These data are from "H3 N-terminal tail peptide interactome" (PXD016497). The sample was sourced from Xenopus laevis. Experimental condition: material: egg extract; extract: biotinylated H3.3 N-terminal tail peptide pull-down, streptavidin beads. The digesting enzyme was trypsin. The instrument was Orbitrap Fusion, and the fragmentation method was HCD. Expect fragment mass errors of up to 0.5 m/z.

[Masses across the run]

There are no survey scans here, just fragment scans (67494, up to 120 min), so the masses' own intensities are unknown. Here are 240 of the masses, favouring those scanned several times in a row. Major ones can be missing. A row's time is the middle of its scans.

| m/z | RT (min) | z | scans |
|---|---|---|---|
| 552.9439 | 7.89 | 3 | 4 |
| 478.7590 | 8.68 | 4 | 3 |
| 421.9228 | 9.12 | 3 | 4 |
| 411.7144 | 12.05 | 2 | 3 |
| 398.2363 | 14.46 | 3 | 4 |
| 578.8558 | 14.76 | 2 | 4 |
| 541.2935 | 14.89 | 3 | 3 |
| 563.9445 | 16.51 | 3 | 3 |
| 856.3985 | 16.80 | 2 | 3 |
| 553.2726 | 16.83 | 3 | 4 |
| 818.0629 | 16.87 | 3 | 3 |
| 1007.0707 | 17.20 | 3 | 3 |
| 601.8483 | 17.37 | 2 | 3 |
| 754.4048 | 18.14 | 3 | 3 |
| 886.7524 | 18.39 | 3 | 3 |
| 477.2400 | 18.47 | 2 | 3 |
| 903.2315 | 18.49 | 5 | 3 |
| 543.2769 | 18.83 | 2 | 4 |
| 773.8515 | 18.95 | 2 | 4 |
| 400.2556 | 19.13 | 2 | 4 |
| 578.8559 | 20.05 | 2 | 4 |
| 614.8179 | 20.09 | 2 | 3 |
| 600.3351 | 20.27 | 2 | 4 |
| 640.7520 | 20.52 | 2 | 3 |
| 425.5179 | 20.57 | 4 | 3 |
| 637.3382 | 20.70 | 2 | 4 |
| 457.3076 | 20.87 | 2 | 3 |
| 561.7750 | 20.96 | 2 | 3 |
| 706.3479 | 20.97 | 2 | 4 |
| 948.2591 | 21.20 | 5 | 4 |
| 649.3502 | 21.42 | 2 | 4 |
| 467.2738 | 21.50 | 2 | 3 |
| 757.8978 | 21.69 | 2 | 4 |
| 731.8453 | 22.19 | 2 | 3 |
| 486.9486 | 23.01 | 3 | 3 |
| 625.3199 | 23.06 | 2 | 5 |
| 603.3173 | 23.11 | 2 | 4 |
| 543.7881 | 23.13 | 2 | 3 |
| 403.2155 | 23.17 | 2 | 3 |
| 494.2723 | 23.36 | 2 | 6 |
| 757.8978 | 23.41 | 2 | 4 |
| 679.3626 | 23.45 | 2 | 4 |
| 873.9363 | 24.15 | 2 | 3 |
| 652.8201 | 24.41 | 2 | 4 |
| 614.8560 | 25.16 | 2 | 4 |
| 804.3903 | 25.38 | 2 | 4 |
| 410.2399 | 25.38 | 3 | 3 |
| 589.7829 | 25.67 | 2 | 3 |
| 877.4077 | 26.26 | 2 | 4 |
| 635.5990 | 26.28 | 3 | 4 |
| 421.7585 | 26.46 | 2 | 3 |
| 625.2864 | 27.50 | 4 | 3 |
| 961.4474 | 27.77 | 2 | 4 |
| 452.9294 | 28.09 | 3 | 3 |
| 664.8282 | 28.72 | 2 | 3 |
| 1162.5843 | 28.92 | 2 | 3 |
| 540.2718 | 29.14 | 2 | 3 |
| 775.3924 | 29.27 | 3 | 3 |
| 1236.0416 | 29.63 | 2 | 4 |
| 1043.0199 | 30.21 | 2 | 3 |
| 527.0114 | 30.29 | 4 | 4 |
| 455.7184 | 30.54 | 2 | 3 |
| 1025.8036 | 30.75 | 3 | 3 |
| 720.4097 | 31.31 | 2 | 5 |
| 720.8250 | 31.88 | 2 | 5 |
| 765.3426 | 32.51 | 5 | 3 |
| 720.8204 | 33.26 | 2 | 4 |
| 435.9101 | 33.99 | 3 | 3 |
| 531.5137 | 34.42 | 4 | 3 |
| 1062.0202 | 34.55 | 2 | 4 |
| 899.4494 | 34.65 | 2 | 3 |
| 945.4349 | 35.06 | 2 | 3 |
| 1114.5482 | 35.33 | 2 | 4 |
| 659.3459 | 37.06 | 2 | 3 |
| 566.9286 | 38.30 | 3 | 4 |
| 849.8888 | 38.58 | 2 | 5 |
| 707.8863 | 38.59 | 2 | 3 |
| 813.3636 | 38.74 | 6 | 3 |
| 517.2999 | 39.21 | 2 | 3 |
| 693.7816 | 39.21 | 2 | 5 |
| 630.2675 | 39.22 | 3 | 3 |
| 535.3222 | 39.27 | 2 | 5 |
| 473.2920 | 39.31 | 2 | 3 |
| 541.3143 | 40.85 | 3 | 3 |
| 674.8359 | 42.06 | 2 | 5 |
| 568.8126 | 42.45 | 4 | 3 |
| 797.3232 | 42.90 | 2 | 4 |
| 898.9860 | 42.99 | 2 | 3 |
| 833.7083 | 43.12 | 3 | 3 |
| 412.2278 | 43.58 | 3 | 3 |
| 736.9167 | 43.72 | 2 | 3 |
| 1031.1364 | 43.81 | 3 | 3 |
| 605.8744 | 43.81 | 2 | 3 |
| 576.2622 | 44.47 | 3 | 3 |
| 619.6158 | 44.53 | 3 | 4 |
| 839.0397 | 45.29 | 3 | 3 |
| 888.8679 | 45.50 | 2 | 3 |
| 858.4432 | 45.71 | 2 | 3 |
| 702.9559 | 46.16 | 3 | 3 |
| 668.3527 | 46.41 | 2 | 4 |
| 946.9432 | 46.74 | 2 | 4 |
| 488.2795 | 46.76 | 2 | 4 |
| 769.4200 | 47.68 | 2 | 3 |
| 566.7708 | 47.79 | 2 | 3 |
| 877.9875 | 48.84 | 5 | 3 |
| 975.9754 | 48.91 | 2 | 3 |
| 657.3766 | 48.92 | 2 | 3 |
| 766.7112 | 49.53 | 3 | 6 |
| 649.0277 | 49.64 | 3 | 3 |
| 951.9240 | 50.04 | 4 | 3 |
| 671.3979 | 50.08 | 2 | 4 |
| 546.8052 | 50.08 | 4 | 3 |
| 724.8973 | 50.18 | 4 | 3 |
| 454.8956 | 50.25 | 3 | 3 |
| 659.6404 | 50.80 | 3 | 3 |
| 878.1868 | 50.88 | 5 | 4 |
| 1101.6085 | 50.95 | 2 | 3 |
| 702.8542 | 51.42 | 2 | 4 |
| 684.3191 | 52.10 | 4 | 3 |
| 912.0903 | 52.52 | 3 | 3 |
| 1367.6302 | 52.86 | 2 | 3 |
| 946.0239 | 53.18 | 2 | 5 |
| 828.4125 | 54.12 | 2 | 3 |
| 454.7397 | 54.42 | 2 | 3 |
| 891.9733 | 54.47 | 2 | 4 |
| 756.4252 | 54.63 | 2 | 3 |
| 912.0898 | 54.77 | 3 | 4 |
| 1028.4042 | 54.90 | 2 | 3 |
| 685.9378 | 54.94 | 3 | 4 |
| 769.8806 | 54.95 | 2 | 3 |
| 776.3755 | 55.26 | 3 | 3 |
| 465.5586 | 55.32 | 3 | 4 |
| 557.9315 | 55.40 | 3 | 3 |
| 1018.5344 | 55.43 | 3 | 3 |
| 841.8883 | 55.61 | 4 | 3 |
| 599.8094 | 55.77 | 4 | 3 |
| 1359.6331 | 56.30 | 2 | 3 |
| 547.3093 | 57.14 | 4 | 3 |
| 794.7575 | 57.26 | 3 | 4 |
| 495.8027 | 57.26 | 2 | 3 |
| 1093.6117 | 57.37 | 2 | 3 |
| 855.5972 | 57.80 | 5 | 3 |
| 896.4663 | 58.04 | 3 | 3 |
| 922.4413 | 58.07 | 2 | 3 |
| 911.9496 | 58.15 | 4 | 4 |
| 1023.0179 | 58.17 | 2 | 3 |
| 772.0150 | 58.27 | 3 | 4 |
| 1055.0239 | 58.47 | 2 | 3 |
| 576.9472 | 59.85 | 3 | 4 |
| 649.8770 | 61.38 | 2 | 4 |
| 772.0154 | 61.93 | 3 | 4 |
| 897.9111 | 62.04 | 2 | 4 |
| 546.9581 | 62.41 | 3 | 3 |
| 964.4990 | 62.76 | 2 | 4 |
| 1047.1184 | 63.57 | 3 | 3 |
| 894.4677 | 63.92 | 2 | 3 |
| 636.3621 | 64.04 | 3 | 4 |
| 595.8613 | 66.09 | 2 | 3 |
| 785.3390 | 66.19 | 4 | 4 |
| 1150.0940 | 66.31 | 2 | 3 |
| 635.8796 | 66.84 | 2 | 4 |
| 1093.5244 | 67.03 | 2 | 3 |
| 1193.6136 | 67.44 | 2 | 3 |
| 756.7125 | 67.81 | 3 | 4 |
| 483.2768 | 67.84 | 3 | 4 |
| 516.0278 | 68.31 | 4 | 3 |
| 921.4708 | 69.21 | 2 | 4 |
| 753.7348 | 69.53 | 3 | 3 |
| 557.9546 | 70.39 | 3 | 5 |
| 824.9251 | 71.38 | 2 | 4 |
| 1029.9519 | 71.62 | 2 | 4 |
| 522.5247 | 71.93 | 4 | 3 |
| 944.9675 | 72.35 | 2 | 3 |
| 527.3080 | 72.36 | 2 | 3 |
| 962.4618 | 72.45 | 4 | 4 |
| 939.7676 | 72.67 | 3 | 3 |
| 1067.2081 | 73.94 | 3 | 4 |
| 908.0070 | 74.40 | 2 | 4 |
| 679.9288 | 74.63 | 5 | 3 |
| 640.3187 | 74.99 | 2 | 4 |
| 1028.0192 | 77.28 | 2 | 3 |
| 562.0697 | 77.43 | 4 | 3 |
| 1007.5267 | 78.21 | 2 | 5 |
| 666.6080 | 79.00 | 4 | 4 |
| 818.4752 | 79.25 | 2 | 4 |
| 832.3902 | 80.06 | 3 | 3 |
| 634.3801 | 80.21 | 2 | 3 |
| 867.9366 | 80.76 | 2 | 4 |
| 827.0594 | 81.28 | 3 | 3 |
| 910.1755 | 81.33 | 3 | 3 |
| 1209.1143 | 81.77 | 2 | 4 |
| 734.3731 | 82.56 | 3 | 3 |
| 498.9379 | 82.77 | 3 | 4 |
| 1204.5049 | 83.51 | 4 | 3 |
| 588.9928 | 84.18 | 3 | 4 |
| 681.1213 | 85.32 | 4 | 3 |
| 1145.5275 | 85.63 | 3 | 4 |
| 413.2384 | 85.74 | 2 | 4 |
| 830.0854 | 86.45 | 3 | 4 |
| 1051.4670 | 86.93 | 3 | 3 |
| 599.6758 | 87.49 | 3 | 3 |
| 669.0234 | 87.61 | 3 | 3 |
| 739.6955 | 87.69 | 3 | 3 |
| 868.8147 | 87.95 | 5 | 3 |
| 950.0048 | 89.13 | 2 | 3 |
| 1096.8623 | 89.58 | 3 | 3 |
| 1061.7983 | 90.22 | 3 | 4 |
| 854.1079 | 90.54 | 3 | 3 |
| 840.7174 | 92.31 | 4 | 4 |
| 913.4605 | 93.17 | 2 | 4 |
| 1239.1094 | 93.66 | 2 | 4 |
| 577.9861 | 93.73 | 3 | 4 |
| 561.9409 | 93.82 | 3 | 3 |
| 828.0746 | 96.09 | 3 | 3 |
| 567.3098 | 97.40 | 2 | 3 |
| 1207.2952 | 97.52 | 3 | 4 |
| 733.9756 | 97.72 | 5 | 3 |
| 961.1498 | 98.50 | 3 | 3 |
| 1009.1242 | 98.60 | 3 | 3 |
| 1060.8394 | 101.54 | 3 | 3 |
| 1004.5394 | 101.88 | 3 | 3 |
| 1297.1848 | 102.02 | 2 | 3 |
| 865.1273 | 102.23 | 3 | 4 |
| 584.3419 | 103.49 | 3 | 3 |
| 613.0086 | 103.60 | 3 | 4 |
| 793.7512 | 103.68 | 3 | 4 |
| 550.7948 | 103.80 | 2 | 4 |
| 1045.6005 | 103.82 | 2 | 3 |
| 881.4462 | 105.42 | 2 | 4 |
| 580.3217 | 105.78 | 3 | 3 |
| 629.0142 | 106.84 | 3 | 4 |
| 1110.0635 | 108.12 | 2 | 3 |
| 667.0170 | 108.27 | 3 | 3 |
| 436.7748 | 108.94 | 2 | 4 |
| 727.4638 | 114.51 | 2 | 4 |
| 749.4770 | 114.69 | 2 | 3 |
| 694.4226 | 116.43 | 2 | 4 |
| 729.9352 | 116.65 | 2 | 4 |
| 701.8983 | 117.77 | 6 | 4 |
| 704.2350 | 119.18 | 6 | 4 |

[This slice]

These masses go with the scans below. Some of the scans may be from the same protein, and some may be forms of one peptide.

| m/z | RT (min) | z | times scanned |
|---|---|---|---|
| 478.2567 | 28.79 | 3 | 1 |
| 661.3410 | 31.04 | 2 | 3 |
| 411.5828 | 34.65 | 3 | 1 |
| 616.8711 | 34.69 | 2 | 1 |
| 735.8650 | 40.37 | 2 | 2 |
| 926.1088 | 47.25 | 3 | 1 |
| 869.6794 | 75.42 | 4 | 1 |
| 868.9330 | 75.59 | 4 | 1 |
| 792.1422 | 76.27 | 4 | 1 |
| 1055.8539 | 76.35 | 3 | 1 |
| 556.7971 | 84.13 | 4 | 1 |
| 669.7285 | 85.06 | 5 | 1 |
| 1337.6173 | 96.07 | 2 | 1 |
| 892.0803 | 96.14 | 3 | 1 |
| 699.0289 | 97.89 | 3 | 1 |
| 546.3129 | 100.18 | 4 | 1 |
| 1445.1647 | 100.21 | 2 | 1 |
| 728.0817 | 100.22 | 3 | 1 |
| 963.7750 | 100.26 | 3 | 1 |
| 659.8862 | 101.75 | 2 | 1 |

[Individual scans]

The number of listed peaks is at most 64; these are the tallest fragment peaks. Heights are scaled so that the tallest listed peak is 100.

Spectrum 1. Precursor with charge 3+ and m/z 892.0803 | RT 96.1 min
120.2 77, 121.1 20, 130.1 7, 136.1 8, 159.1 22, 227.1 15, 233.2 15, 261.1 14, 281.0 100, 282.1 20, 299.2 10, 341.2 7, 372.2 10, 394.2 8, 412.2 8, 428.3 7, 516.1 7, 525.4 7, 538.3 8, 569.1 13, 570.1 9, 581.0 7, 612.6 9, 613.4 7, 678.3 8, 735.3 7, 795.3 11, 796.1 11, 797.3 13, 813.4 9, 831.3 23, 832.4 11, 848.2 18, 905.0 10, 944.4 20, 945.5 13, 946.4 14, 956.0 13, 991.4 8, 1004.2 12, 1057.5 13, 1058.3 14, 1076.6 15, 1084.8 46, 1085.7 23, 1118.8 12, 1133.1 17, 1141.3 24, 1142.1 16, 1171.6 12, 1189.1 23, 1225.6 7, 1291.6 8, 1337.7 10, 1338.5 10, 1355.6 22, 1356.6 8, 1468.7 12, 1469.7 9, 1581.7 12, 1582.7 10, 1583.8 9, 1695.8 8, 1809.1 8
Peak identities: imm. F 120.2 | imm. W 159.1 | y2 281.0 | b3 372.2 | y3 394.2 | b6-H2O or y9++ 569.1 | b8-H2O 795.3 | b8 813.4 | b17++ 905.0 | b20++ 1084.8 | b21++ 1141.3 | y11 or b13 1337.7 | b17 1809.1
Best match: WANTGGPEPSNLLAEDRDEDLLFD, 0.90
Protein: a variant or close relative of V-type proton ATPase subunit D (XELAEV_18040150mg, A0A974C902)

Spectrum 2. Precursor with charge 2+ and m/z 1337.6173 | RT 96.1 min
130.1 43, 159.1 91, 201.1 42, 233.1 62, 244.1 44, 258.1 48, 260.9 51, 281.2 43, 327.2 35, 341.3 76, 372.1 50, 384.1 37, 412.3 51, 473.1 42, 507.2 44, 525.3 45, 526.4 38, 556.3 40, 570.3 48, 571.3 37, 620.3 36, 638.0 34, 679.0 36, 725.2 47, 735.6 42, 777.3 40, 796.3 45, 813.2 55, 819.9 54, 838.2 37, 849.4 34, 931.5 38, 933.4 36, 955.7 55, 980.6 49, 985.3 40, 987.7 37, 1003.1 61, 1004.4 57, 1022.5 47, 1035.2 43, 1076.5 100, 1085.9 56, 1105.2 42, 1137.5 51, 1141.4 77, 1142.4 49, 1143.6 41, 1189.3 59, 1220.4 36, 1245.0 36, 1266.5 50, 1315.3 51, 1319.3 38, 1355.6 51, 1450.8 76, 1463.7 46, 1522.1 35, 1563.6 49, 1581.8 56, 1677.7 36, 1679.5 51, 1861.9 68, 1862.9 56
Same neutral mass as scan 1, at another charge and at about the same time. Shared peaks include scan 1's b3, b8 and y2.
Peak identities: b2 258.1 | y2 281.2 | b3 372.1 | b4 473.1 | y4 507.2 | b6-NH3 570.3 | b8-NH3 796.3 | b8 813.2 | y16++ 931.5 | y8 1022.5 | y9 1137.5 | y10 1266.5 | y12 1450.8 | y13 1563.6 | y14 1677.7 | y16 1861.9 | y16 isotope 1862.9
Best match: WANTGGPEPSNLLAEDRDEDLLFD, 0.99
Protein: a variant or close relative of V-type proton ATPase subunit D (XELAEV_18040150mg, A0A974C902)

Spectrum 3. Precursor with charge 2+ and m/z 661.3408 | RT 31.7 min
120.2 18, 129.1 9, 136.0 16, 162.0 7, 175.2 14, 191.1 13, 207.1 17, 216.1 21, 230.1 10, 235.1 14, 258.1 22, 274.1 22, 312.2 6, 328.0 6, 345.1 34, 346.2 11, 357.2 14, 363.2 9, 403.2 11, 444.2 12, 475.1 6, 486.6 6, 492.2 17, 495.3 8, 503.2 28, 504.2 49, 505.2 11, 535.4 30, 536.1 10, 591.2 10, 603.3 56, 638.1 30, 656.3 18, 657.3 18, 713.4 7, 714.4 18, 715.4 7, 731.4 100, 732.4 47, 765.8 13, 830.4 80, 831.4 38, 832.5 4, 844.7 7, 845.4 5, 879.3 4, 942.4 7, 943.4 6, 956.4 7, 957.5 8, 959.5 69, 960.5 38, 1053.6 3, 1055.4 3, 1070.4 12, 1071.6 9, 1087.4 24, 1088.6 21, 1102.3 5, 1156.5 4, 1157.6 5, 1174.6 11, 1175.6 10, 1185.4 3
Peak identities: y1 175.2 | a2 207.1 | b2 235.1 | y2 274.1 | b3-H2O 345.1 | y6-H2O++ 357.2 | b3 363.2 | y3 403.2 | b4-NH3 475.1 | b4 492.2 | y4 504.2 | y4 isotope 505.2 | y9-H2O++ 535.4 | b5 591.2 | y5 603.3 | y6-H2O 713.4 | y6-NH3 714.4 | y6-NH3 isotope 715.4 | y6 731.4 | y6 isotope 732.4 | y7 830.4 | y7 isotope 831.4 | y8-NH3 942.4 | y8 959.5 | y8 isotope 960.5 | y9-NH3 1070.4 | y9-NH3 isotope 1071.6 | y9 1087.4 | y9 isotope 1088.6 | y10-H2O 1156.5 | y10-NH3 1157.6 | y10 1174.6 | y10 isotope 1175.6
Best match: FSQEVQVTEVR, 0.99
Protein: Ribonucleoside-diphosphate reductase subunit M2 (rrm2.L, Q6IP47)

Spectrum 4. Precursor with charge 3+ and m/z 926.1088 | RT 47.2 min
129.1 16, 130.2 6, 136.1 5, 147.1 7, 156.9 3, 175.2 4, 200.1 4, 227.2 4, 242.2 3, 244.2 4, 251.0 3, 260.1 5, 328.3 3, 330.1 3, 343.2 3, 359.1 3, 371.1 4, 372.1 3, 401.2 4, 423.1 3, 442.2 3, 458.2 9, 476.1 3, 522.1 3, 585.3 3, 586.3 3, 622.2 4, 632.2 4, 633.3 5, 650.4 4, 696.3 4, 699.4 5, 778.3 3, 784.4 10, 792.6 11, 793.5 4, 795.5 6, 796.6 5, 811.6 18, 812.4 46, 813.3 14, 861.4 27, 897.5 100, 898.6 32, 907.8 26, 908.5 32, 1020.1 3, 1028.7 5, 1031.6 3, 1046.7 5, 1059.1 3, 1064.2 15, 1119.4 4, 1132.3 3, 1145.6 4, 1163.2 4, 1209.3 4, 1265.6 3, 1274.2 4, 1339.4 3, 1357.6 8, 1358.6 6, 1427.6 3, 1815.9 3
Peak identities: a2 or y1-H2O 129.1 | imm. Y 136.1 | y1 147.1 | b2 156.9 | y2-H2O 242.2 | b3 244.2 | y2 260.1 | b4 359.1 | b5 522.1 | y5-NH3 585.3 | b6-H2O 632.2 | b6-NH3 633.3 | y17++ 907.8 | y19++ 1028.7 | y10 1031.6 | y20++ 1064.2 | y11 1145.6 | y25++ 1339.4 | y13 1357.6 | y13 isotope 1358.6
Best match: VGSDYQAQIPECKPDNTSPSGNVELK, 0.99
Protein: REST corepressor 2 (rcor2, Q6NRZ0)

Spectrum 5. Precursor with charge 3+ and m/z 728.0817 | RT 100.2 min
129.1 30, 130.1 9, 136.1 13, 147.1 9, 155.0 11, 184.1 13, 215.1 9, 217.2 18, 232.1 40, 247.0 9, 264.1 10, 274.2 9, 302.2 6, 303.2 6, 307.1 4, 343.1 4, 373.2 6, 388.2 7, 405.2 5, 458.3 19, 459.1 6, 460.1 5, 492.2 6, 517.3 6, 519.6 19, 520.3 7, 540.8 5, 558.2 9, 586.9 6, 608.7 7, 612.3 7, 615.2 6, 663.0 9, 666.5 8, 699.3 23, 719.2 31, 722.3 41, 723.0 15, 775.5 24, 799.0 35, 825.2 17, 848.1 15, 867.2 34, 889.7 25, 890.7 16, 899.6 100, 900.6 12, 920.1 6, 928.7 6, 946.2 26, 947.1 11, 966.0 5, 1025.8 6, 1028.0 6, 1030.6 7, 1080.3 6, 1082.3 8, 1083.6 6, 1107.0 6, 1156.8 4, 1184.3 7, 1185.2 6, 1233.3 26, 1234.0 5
Peak identities: y1-H2O 129.1 | imm. Y 136.1 | y1 147.1 | a2 264.1 | b2-H2O 274.2 | b3-NH3 388.2 | b4-NH3 517.3 | y10++ 608.7 | parent-H2O+++ 722.3 | y14++ 825.2 | y15++ 889.7 | y16++ 946.2
Best match: QYIEFVADRLLLELGFKK, 0.90
Protein: Ribonucleoside-diphosphate reductase subunit M2 (rrm2.L, Q6IP47)

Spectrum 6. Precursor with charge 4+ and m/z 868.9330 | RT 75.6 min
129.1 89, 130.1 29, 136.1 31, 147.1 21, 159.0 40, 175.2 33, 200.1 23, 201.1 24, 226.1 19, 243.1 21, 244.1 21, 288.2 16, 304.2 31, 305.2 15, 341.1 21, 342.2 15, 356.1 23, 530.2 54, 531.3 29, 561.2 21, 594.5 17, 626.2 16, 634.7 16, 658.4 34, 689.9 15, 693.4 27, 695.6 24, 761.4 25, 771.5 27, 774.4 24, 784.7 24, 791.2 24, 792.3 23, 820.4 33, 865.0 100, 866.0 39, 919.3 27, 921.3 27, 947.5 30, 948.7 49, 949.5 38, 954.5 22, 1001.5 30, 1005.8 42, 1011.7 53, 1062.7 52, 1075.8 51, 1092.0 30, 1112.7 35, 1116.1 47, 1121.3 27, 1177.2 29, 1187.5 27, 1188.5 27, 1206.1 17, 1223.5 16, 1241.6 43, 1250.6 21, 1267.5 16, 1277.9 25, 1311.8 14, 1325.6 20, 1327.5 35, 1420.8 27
Peak identities: imm. W 159.0 | y1 175.2 | b2 200.1 | y2 304.2 | y4 530.2 | b10++ 561.2 | y9++ 594.5 | y5 658.4 | y6 771.5 | b7 820.4 | y23+++ 947.5 | y15++ 948.7 | b17++ 954.5 | y8 1001.5 | y17++ 1062.7 | y27+++ 1092.0 | y9 1187.5 | b11 1250.6 | y22++ 1327.5
Best match: KAEASFWTAEEVDLSKDLQHWETLKPEER, 0.99
Protein: Ribonucleoside-diphosphate reductase subunit M2 (rrm2.L, Q6IP47)

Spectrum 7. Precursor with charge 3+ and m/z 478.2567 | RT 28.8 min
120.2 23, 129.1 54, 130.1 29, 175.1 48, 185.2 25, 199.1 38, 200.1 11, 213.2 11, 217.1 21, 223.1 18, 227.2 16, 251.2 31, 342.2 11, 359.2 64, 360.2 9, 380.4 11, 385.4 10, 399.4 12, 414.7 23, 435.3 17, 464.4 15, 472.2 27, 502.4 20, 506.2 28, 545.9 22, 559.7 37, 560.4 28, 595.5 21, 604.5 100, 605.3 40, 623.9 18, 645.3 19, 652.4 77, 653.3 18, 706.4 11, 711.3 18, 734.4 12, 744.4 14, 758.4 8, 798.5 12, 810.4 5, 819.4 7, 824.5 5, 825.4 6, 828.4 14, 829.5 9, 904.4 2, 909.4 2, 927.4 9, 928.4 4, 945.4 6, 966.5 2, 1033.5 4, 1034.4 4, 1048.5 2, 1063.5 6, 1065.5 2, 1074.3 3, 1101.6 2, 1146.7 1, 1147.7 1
Peak identities: imm. F 120.2 | y1 175.1 | y3-NH3 342.2 | y3 359.2 | y3 isotope 360.2 | b7++ 414.7 | y11+++ 435.3 | b8++ 464.4 | parent-H2O+++ 472.2 | y8++ 502.4 | y4 506.2 | y9++ 559.7 | y5 605.3 | y10++ 623.9 | y11++ 652.4 | y6 734.4 | b7-H2O 810.4 | b7 828.4 | b7 isotope 829.5 | b8-H2O 909.4 | b8 927.4 | b8 isotope 928.4
Best match: [+42.0106]-SGKDRIEVFPSR, 0.99
Protein: V-type proton ATPase subunit D (XELAEV_18040150mg, A0A974C902)

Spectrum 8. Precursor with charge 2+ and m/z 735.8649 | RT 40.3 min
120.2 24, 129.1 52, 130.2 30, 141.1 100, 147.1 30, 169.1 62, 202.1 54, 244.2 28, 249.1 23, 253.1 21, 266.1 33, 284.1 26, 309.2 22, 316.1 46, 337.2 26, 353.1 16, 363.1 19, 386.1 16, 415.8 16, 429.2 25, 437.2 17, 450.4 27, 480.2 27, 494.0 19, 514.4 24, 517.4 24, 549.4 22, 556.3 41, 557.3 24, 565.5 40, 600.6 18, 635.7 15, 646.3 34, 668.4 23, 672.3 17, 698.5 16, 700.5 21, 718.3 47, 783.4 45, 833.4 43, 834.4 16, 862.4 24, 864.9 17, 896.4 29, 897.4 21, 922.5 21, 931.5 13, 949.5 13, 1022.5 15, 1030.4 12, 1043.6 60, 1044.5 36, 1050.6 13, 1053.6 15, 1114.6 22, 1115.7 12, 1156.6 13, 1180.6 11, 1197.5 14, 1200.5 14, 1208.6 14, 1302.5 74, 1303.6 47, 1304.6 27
Peak identities: imm. F 120.2 | a2 141.1 | b2 169.1 | y2 253.1 | b3 266.1 | a4 309.2 | b4 337.2 | b9++ 415.8 | b5 450.4 | b6 549.4 | y14++ 700.5 | y9 922.5 | b11 1030.4 | b13-H2O 1200.5 | y13 1302.5 | y13 isotope 1303.6
Best match: APPALVGSHAESTFS, 0.99
Protein: REST corepressor 2 (rcor2, Q6NRZ0)

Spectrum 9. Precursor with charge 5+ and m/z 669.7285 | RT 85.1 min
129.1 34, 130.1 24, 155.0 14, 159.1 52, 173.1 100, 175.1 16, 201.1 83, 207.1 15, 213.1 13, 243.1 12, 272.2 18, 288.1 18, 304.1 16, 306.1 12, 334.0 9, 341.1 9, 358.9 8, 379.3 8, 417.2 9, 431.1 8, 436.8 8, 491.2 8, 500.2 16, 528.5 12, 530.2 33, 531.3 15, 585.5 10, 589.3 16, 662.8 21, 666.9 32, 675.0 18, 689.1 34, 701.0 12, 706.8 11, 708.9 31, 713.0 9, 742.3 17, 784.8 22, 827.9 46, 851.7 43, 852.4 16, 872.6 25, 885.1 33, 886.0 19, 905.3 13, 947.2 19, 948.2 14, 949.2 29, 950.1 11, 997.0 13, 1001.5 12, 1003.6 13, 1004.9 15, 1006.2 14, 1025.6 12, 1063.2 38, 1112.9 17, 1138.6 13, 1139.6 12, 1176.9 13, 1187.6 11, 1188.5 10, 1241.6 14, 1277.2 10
Against scan 6, the neutral mass is about 128.10 Da lighter. Recurring here: that scan's y1, y2, y4, y8 and y9.
Peak identities: imm. W 159.1 | a2 173.1 | y1 175.1 | b2 201.1 | b3 272.2 | y2 304.1 | b4-H2O 341.1 | y7++ 436.8 | y4 530.2 | y4 isotope 531.3 | y10++ 662.8 | y17+++ 708.9 | y19+++ 784.8 | y20+++ 827.9 | y21+++ 851.7 | y7 872.6 | y22+++ 885.1 | y14++ 905.3 | b17++ or y23+++ 947.2 | y8 1001.5 | y19++ 1176.9 | y9 1187.6 | y9 isotope 1188.5 | y20++ 1241.6
Best match: AEASFWTAEEVDLSKDLQHWETLKPEER, 0.99
Protein: Ribonucleoside-diphosphate reductase subunit M2 (rrm2.L, Q6IP47)

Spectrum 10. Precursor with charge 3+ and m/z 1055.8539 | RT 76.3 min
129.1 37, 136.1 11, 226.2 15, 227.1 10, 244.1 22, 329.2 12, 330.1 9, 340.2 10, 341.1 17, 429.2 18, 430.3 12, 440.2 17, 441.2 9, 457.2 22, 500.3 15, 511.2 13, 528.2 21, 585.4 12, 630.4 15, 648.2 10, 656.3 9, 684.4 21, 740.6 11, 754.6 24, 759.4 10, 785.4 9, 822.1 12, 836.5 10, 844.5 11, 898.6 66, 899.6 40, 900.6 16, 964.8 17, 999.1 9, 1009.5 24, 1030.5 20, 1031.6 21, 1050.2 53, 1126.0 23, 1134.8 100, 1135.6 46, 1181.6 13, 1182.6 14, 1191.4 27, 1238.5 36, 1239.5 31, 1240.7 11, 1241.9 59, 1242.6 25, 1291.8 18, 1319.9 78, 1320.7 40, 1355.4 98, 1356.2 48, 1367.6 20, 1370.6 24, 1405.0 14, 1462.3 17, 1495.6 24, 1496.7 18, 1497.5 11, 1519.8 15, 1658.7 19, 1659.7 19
Peak identities: imm. Y 136.1 | b2-H2O 226.2 | b2 244.1 | b3-H2O 340.2 | b3-NH3 or y3-H2O 341.1 | a4 429.2 | b4-NH3 440.2 | b4 457.2 | y5-NH3 or a5 500.3 | b5-NH3 511.2 | b5 528.2 | y6 630.4 | b7 684.4 | b14++ 754.6 | y7 759.4 | b8 785.4 | y16++ or b9 898.6 | b17++ 964.8 | y9 1009.5 | parent-H2O+++ 1050.2 | y20++ 1134.8 | y11 1181.6 | y21++ 1191.4 | y12 1238.5 | y12 isotope 1239.5 | y22++ 1241.9 | y24++ 1319.9 | y25++ 1355.4 | y13 1367.6 | b13 1370.6 | y26++ 1405.0 | y14 1495.6 | y14 isotope 1496.7 | y15 1658.7 | y15 isotope 1659.7
Best match: KDNVAGVTLPVFEHYQEGGDSYELTGLAR, 0.99
Protein: V-type proton ATPase subunit D (XELAEV_18040150mg, A0A974C902)

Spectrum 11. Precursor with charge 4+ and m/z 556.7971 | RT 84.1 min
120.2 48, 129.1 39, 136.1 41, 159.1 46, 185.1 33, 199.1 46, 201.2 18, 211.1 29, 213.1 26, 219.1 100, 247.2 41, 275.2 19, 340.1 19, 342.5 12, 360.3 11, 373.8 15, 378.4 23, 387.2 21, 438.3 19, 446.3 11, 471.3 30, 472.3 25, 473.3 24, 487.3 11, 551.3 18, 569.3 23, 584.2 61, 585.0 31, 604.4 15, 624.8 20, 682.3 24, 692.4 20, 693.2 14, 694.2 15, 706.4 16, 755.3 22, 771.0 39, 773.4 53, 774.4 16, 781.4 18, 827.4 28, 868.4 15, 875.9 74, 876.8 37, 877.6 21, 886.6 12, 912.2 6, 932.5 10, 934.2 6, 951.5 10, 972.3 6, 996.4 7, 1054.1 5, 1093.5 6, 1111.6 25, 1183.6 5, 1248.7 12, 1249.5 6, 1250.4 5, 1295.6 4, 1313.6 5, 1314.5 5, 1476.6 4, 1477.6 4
Peak identities: imm. F 120.2 | y1-H2O 129.1 | imm. Y 136.1 | imm. W 159.1 | a2 219.1 | b2 247.2 | y2 275.2 | b3 360.3 | y3 438.3 | y10+++ 471.3 | y4-H2O 551.3 | y4 569.3 | y9++ 624.8 | y10++ 706.4 | y11++ 771.0 | y12++ 827.4 | y13++ 875.9 | y14++ 932.5 | y7 996.4 | y8-H2O 1093.5 | y8 1111.6 | y9 1248.7 | y9 isotope 1249.5
Best match: FVILPIEYHDIWQMYKK as its M+1 isotope, 0.98
Protein: Ribonucleoside-diphosphate reductase subunit M2 (rrm2.L, Q6IP47)

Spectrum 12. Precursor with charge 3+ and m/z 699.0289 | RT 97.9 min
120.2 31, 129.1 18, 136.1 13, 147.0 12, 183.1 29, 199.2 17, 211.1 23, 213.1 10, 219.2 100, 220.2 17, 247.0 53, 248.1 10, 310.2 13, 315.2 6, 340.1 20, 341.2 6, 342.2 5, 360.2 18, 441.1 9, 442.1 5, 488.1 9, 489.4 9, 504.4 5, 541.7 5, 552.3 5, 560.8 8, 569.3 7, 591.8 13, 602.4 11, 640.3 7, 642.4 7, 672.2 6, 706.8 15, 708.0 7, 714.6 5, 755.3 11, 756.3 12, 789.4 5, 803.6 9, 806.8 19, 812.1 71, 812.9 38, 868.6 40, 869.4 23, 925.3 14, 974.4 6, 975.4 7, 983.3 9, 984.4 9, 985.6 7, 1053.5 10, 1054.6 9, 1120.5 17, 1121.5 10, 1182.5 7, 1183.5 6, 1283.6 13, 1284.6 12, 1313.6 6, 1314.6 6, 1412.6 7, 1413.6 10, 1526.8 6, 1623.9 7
Peak identities: imm. F 120.2 | y1-H2O 129.1 | imm. Y 136.1 | y1 147.0 | a2 219.2 | b2 247.0 | y2 310.2 | b3 360.2 | y3 441.1 | b8++ 488.1 | y12+++ 541.7 | y8++ 560.8 | y4 569.3 | y9++ 642.4 | y10++ 706.8 | y5 755.3 | y12++ 812.1 | y13++ or y6 868.6 | y14++ 925.3 | y15++ 974.4 | y7 983.3 | y8 1120.5 | y8 isotope 1121.5 | y9 1283.6 | y9 isotope 1284.6 | y10 1412.6 | b12 1526.8
Best match: FVILPIEYHDIWQMYK, 0.99
Protein: Ribonucleoside-diphosphate reductase subunit M2 (rrm2.L, Q6IP47)

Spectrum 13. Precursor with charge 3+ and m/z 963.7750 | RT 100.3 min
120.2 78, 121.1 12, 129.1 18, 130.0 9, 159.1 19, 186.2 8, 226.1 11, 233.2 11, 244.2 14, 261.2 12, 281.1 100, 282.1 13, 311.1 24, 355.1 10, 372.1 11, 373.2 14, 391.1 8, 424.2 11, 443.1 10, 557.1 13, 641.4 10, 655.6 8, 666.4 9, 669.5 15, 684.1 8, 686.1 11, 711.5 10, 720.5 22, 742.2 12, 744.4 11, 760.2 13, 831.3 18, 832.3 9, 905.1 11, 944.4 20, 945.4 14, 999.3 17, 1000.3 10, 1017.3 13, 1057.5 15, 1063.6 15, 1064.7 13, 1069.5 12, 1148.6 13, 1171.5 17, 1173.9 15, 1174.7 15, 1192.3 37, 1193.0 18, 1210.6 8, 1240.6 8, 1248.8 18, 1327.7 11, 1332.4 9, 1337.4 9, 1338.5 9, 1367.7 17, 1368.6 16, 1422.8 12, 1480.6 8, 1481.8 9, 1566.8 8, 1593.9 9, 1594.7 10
Peak identities: imm. F 120.2 | imm. W 159.1 | y2 281.1 | b3-NH3 355.1 | b3 372.1 | b4 443.1 | b5 557.1 | y11++ 669.5 | b6 686.1 | b14-H2O++ 711.5 | b14++ 720.5 | b10-NH3 999.3 | b10-NH3 isotope 1000.3 | b22++ 1192.3 | b23++ 1248.8 | y11 1337.4 | y11 isotope 1338.5
Best match: WANANEGGSEPVNLLAEDRDEDLLFD, 0.90
Protein: V-type proton ATPase subunit D (XELAEV_18040150mg, A0A974C902)

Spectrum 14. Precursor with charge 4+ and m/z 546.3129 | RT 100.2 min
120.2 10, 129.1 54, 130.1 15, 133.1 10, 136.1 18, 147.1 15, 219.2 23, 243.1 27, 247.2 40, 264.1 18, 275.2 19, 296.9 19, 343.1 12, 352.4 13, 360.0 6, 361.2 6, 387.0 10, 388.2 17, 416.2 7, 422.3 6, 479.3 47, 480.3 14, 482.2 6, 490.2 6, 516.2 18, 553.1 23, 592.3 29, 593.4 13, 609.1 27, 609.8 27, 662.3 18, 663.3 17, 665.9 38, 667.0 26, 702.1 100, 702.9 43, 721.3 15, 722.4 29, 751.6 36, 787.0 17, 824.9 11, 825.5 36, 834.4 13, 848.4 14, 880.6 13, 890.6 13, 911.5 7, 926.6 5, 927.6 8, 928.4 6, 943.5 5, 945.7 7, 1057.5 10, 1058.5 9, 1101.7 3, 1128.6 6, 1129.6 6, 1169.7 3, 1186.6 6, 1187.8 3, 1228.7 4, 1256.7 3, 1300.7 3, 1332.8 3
Same neutral mass as scan 5, in a different charge state and at about the same time. Shared peaks include that scan's y1, y10++ and y14++.
Peak identities: imm. F 120.2 | y1-H2O 129.1 | imm. Y 136.1 | y1 147.1 | a2 264.1 | y2 275.2 | y5++ 296.9 | y6++ 361.2 | b3-H2O 387.0 | b3-NH3 388.2 | y3 422.3 | y4 479.3 | y4 isotope 480.3 | b4-H2O 516.2 | y5 592.3 | y5 isotope 593.4 | y10++ 609.1 | b10-NH3++ or b10-H2O++ 609.8 | y12++ 702.1 | y6 721.3 | b12-H2O++ 722.4 | y13++ 751.6 | b13-H2O++ 787.0 | y14++ 824.9 | y7 834.4 | y15-H2O++ or b15++ 880.6
Best match: QYIEFVADRLLLELGFKK, 0.99
Protein: Ribonucleoside-diphosphate reductase subunit M2 (rrm2.L, Q6IP47)

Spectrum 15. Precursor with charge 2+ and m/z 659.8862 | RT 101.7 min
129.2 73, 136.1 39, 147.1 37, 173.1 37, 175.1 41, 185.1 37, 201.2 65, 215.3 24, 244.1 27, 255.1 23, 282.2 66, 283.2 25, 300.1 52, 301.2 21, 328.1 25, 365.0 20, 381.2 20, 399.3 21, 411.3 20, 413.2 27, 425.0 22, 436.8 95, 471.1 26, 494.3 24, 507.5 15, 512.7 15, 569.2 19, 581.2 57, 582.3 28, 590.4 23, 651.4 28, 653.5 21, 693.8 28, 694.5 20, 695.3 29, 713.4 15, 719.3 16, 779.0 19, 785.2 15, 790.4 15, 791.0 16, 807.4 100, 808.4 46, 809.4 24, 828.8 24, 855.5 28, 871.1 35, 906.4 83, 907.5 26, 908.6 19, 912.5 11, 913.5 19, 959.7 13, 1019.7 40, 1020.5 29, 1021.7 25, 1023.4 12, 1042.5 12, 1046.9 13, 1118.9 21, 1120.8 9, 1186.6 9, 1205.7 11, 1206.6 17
Peak identities: y1-H2O 129.2 | y1 147.1 | a2 173.1 | b2 201.2 | b3-H2O 282.2 | b3 300.1 | y3 365.0 | b4 413.2 | y4 or b5-H2O 494.3 | y5 581.2 | y5 isotope 582.3 | y6 694.5 | y7-NH3 790.4 | y7 807.4 | y7 isotope 808.4 | y8 906.4 | y8 isotope 907.5 | y9 1019.7 | y9 isotope 1020.5 | y10 1118.9 | y11 1205.7
Best match: ISVLVLLSEMSK, 0.99
Protein: Anaphase-promoting complex subunit 5 (XELAEV_18007829mg, A0A974E2N3)

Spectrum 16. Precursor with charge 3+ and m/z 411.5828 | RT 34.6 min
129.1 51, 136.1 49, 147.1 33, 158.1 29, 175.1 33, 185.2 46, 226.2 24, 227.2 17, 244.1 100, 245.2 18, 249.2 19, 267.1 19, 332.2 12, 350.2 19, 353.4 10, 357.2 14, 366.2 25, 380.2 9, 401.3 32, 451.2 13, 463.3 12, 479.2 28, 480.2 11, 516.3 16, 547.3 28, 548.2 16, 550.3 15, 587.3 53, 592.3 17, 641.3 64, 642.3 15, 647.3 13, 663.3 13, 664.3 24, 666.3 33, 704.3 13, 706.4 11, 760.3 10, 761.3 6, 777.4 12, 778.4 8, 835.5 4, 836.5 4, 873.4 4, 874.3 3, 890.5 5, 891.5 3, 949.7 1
Peak identities: y1-H2O 129.1 | y1 147.1 | y2-H2O 226.2 | y2 244.1 | b3-H2O 267.1 | y3 357.2 | b4-H2O 380.2 | b6 664.3 | y6 706.4 | y7 835.5
Best match: VNAIEHVIIPK, 0.98
Protein: V-type proton ATPase subunit D (XELAEV_18040150mg, A0A974C902)

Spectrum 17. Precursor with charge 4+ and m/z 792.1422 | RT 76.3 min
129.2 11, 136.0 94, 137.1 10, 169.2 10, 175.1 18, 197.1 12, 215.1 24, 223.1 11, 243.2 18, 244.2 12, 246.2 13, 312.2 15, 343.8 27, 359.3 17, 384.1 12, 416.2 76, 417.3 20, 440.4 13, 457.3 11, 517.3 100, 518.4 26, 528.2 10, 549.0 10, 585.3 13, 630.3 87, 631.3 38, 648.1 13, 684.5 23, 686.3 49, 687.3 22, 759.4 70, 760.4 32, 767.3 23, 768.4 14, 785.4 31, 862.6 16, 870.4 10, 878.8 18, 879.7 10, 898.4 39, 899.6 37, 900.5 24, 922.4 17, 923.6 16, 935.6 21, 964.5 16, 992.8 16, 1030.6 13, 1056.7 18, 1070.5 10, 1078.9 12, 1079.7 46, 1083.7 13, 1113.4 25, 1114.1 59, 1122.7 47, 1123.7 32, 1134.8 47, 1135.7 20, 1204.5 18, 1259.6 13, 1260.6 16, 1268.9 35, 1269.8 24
Same neutral mass as scan 10, at another charge and at about the same time. Shared peaks include that scan's b4, b5, b8, b17++, y6, y7 and y20++.
Peak identities: imm. Y 136.0 | y1 175.1 | y2 246.2 | y3 359.3 | y4 416.2 | y4 isotope 417.3 | b4 457.3 | y5 517.3 | y5 isotope 518.4 | b5 528.2 | b6 585.3 | y6 630.3 | y6 isotope 631.3 | y13++ or b7 684.5 | b13++ 686.3 | y7 759.4 | y7 isotope 760.4 | b8-H2O 767.3 | b8 785.4 | a9 870.4 | b9 or y16++ 898.4 | y8 922.4 | b17++ 964.5 | b20++ 1078.9 | b21++ 1122.7 | y20++ 1134.8 | b22++ 1204.5 | b23-H2O++ 1259.6 | b23++ 1268.9
Best match: KDNVAGVTLPVFEHYQEGGDSYELTGLAR, 0.99
Protein: V-type proton ATPase subunit D (XELAEV_18040150mg, A0A974C902)

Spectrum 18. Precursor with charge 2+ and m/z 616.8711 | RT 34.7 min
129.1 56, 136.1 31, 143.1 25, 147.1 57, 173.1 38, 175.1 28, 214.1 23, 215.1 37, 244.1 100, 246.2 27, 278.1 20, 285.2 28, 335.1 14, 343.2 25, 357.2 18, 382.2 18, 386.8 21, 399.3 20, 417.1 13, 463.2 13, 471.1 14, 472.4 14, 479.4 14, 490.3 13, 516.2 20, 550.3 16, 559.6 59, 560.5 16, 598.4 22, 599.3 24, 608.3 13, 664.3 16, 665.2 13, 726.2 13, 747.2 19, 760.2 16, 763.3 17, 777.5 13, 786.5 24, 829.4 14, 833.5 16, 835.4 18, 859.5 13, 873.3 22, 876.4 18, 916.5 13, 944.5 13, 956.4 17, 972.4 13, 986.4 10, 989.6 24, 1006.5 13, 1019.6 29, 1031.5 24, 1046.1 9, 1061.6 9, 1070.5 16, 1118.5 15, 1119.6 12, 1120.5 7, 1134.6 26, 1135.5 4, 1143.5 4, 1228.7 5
Same neutral mass as scan 16, in a different charge state and at about the same time. Shared peaks include that scan's b6, y1, y2, y3 and y7.
Peak identities: y1-H2O 129.1 | y1 147.1 | b2 214.1 | y2 244.1 | b3 285.2 | y3 357.2 | b7++ 382.2 | b6 664.3 | b7 763.3 | y7 835.4 | b8-NH3 859.5 | b8 876.4 | b9 989.6 | y9 1019.6
Best match: VNAIEHVIIPK, 0.99
Protein: V-type proton ATPase subunit D (XELAEV_18040150mg, A0A974C902)

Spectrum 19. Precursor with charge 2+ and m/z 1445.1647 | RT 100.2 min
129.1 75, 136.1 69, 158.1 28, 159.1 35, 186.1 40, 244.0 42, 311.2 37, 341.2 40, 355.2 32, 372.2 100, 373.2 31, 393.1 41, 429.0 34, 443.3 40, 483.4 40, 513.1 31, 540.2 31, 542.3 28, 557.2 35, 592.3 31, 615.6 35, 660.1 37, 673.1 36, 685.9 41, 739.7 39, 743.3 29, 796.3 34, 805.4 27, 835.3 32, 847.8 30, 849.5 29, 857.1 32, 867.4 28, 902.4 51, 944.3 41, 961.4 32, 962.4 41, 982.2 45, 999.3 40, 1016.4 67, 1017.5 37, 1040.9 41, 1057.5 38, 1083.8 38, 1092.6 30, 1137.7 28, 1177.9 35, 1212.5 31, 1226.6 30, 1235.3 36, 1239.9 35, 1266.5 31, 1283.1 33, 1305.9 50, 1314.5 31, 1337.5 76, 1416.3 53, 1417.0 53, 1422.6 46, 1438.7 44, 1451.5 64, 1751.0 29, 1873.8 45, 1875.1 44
The same neutral mass as scan 13, in a different charge state and at about the same time. The peaks in common include that scan's b3, b4, b5 and y11.
Peak identities: b3 372.2 | b3 isotope 373.2 | b4 443.3 | b5-NH3 540.2 | b5 557.2 | b7 743.3 | b10-NH3 999.3 | b10 1016.4 | b10 isotope 1017.5 | b12 1212.5 | y10 1266.5 | y11 1337.5 | y16 1873.8
Best match: WANANEGGSEPVNLLAEDRDEDLLFD, 0.90
Protein: V-type proton ATPase subunit D (XELAEV_18040150mg, A0A974C902)

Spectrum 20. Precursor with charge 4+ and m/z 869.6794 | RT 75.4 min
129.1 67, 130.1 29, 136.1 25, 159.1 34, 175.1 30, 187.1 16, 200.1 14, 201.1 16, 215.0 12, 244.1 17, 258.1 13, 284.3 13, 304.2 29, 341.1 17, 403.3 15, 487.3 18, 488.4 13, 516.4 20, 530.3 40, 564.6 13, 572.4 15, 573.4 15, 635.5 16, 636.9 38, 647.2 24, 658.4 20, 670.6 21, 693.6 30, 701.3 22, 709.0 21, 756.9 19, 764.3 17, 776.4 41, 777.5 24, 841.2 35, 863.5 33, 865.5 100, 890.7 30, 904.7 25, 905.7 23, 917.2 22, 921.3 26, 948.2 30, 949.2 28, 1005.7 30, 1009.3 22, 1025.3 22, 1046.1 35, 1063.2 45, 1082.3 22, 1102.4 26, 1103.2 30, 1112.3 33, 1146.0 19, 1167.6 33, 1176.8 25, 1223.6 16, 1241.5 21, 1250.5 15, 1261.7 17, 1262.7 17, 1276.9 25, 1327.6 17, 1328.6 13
Peak identities: imm. W 159.1 | y1 175.1 | b2 200.1 | b5++ 244.1 | y2 304.2 | b5 487.3 | y4 530.3 | b17+++ 636.9 | y5 658.4 | b8 921.3 | y16++ 1005.7 | y17++ 1063.2 | y18++ 1112.3 | y20++ 1241.5 | b11 1250.5 | y22++ 1327.6
Best match: KAEASFWTAEEVDLSKDLQ[+0.9840]HWETLKPEER as its M+2 isotope, 0.90
Protein: Ribonucleoside-diphosphate reductase subunit M2 (rrm2.L, Q6IP47)

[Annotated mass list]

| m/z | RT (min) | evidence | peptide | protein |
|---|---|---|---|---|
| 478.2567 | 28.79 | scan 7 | [+42.0106]-SGKDRIEVFPSR | V-type proton ATPase subunit D (A0A974C902) |
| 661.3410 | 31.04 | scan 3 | FSQEVQVTEVR | rrm2.L |
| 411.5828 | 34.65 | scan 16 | VNAIEHVIIPK | V-type proton ATPase subunit D (A0A974C902) |
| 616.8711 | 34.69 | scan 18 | VNAIEHVIIPK | V-type proton ATPase subunit D (A0A974C902) |
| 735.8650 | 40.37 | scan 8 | APPALVGSHAESTFS | rcor2 |
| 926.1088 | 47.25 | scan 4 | VGSDYQAQIPECKPDNTSPSGNVELK | rcor2 |
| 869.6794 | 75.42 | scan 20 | KAEASFWTAEEVDLSKDLQ[+0.9840]HWETLKPEER as its M+2 isotope | rrm2.L |
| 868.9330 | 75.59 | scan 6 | KAEASFWTAEEVDLSKDLQHWETLKPEER | rrm2.L |
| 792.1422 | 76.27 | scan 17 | KDNVAGVTLPVFEHYQEGGDSYELTGLAR | V-type proton ATPase subunit D (A0A974C902) |
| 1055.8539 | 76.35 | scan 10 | KDNVAGVTLPVFEHYQEGGDSYELTGLAR | V-type proton ATPase subunit D (A0A974C902) |
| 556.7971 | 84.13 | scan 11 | FVILPIEYHDIWQMYKK as its M+1 isotope | rrm2.L |
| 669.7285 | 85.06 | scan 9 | AEASFWTAEEVDLSKDLQHWETLKPEER | rrm2.L |
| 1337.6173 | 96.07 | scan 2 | WANTGGPEPSNLLAEDRDEDLLFD | a variant or close relative of V-type proton ATPase subunit D (A0A974C902) |
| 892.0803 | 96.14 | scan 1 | WANTGGPEPSNLLAEDRDEDLLFD | a variant or close relative of V-type proton ATPase subunit D (A0A974C902) |
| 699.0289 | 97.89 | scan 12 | FVILPIEYHDIWQMYK | rrm2.L |
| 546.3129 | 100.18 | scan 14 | QYIEFVADRLLLELGFKK | rrm2.L |
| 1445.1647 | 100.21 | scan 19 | WANANEGGSEPVNLLAEDRDEDLLFD | V-type proton ATPase subunit D (A0A974C902) |
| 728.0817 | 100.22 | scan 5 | QYIEFVADRLLLELGFKK | rrm2.L |
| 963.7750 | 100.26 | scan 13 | WANANEGGSEPVNLLAEDRDEDLLFD | V-type proton ATPase subunit D (A0A974C902) |
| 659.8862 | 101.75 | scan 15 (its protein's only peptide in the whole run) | ISVLVLLSEMSK | Anaphase-promoting complex subunit 5 (A0A974E2N3) (rests on one peptide) |

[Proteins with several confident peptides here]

- Scans 1, 2, 7, 10, 13, 16, 17, 18 and 19: 5 peptides of V-type proton ATPase subunit D (XELAEV_18040150mg, A0A974C902) or of its close relatives.
- Scans 3, 5, 6, 9, 11, 12, 14 and 20: 6 peptides of Ribonucleoside-diphosphate reductase subunit M2 (rrm2.L, Q6IP47). These scans cover residues 97-141, 166-176 and 339-356 of its 406 residues.
- Scans 4 and 8: 2 peptides of REST corepressor 2 (rcor2, Q6NRZ0). These scans cover residues 45-70 and 489-503 of its 503 residues.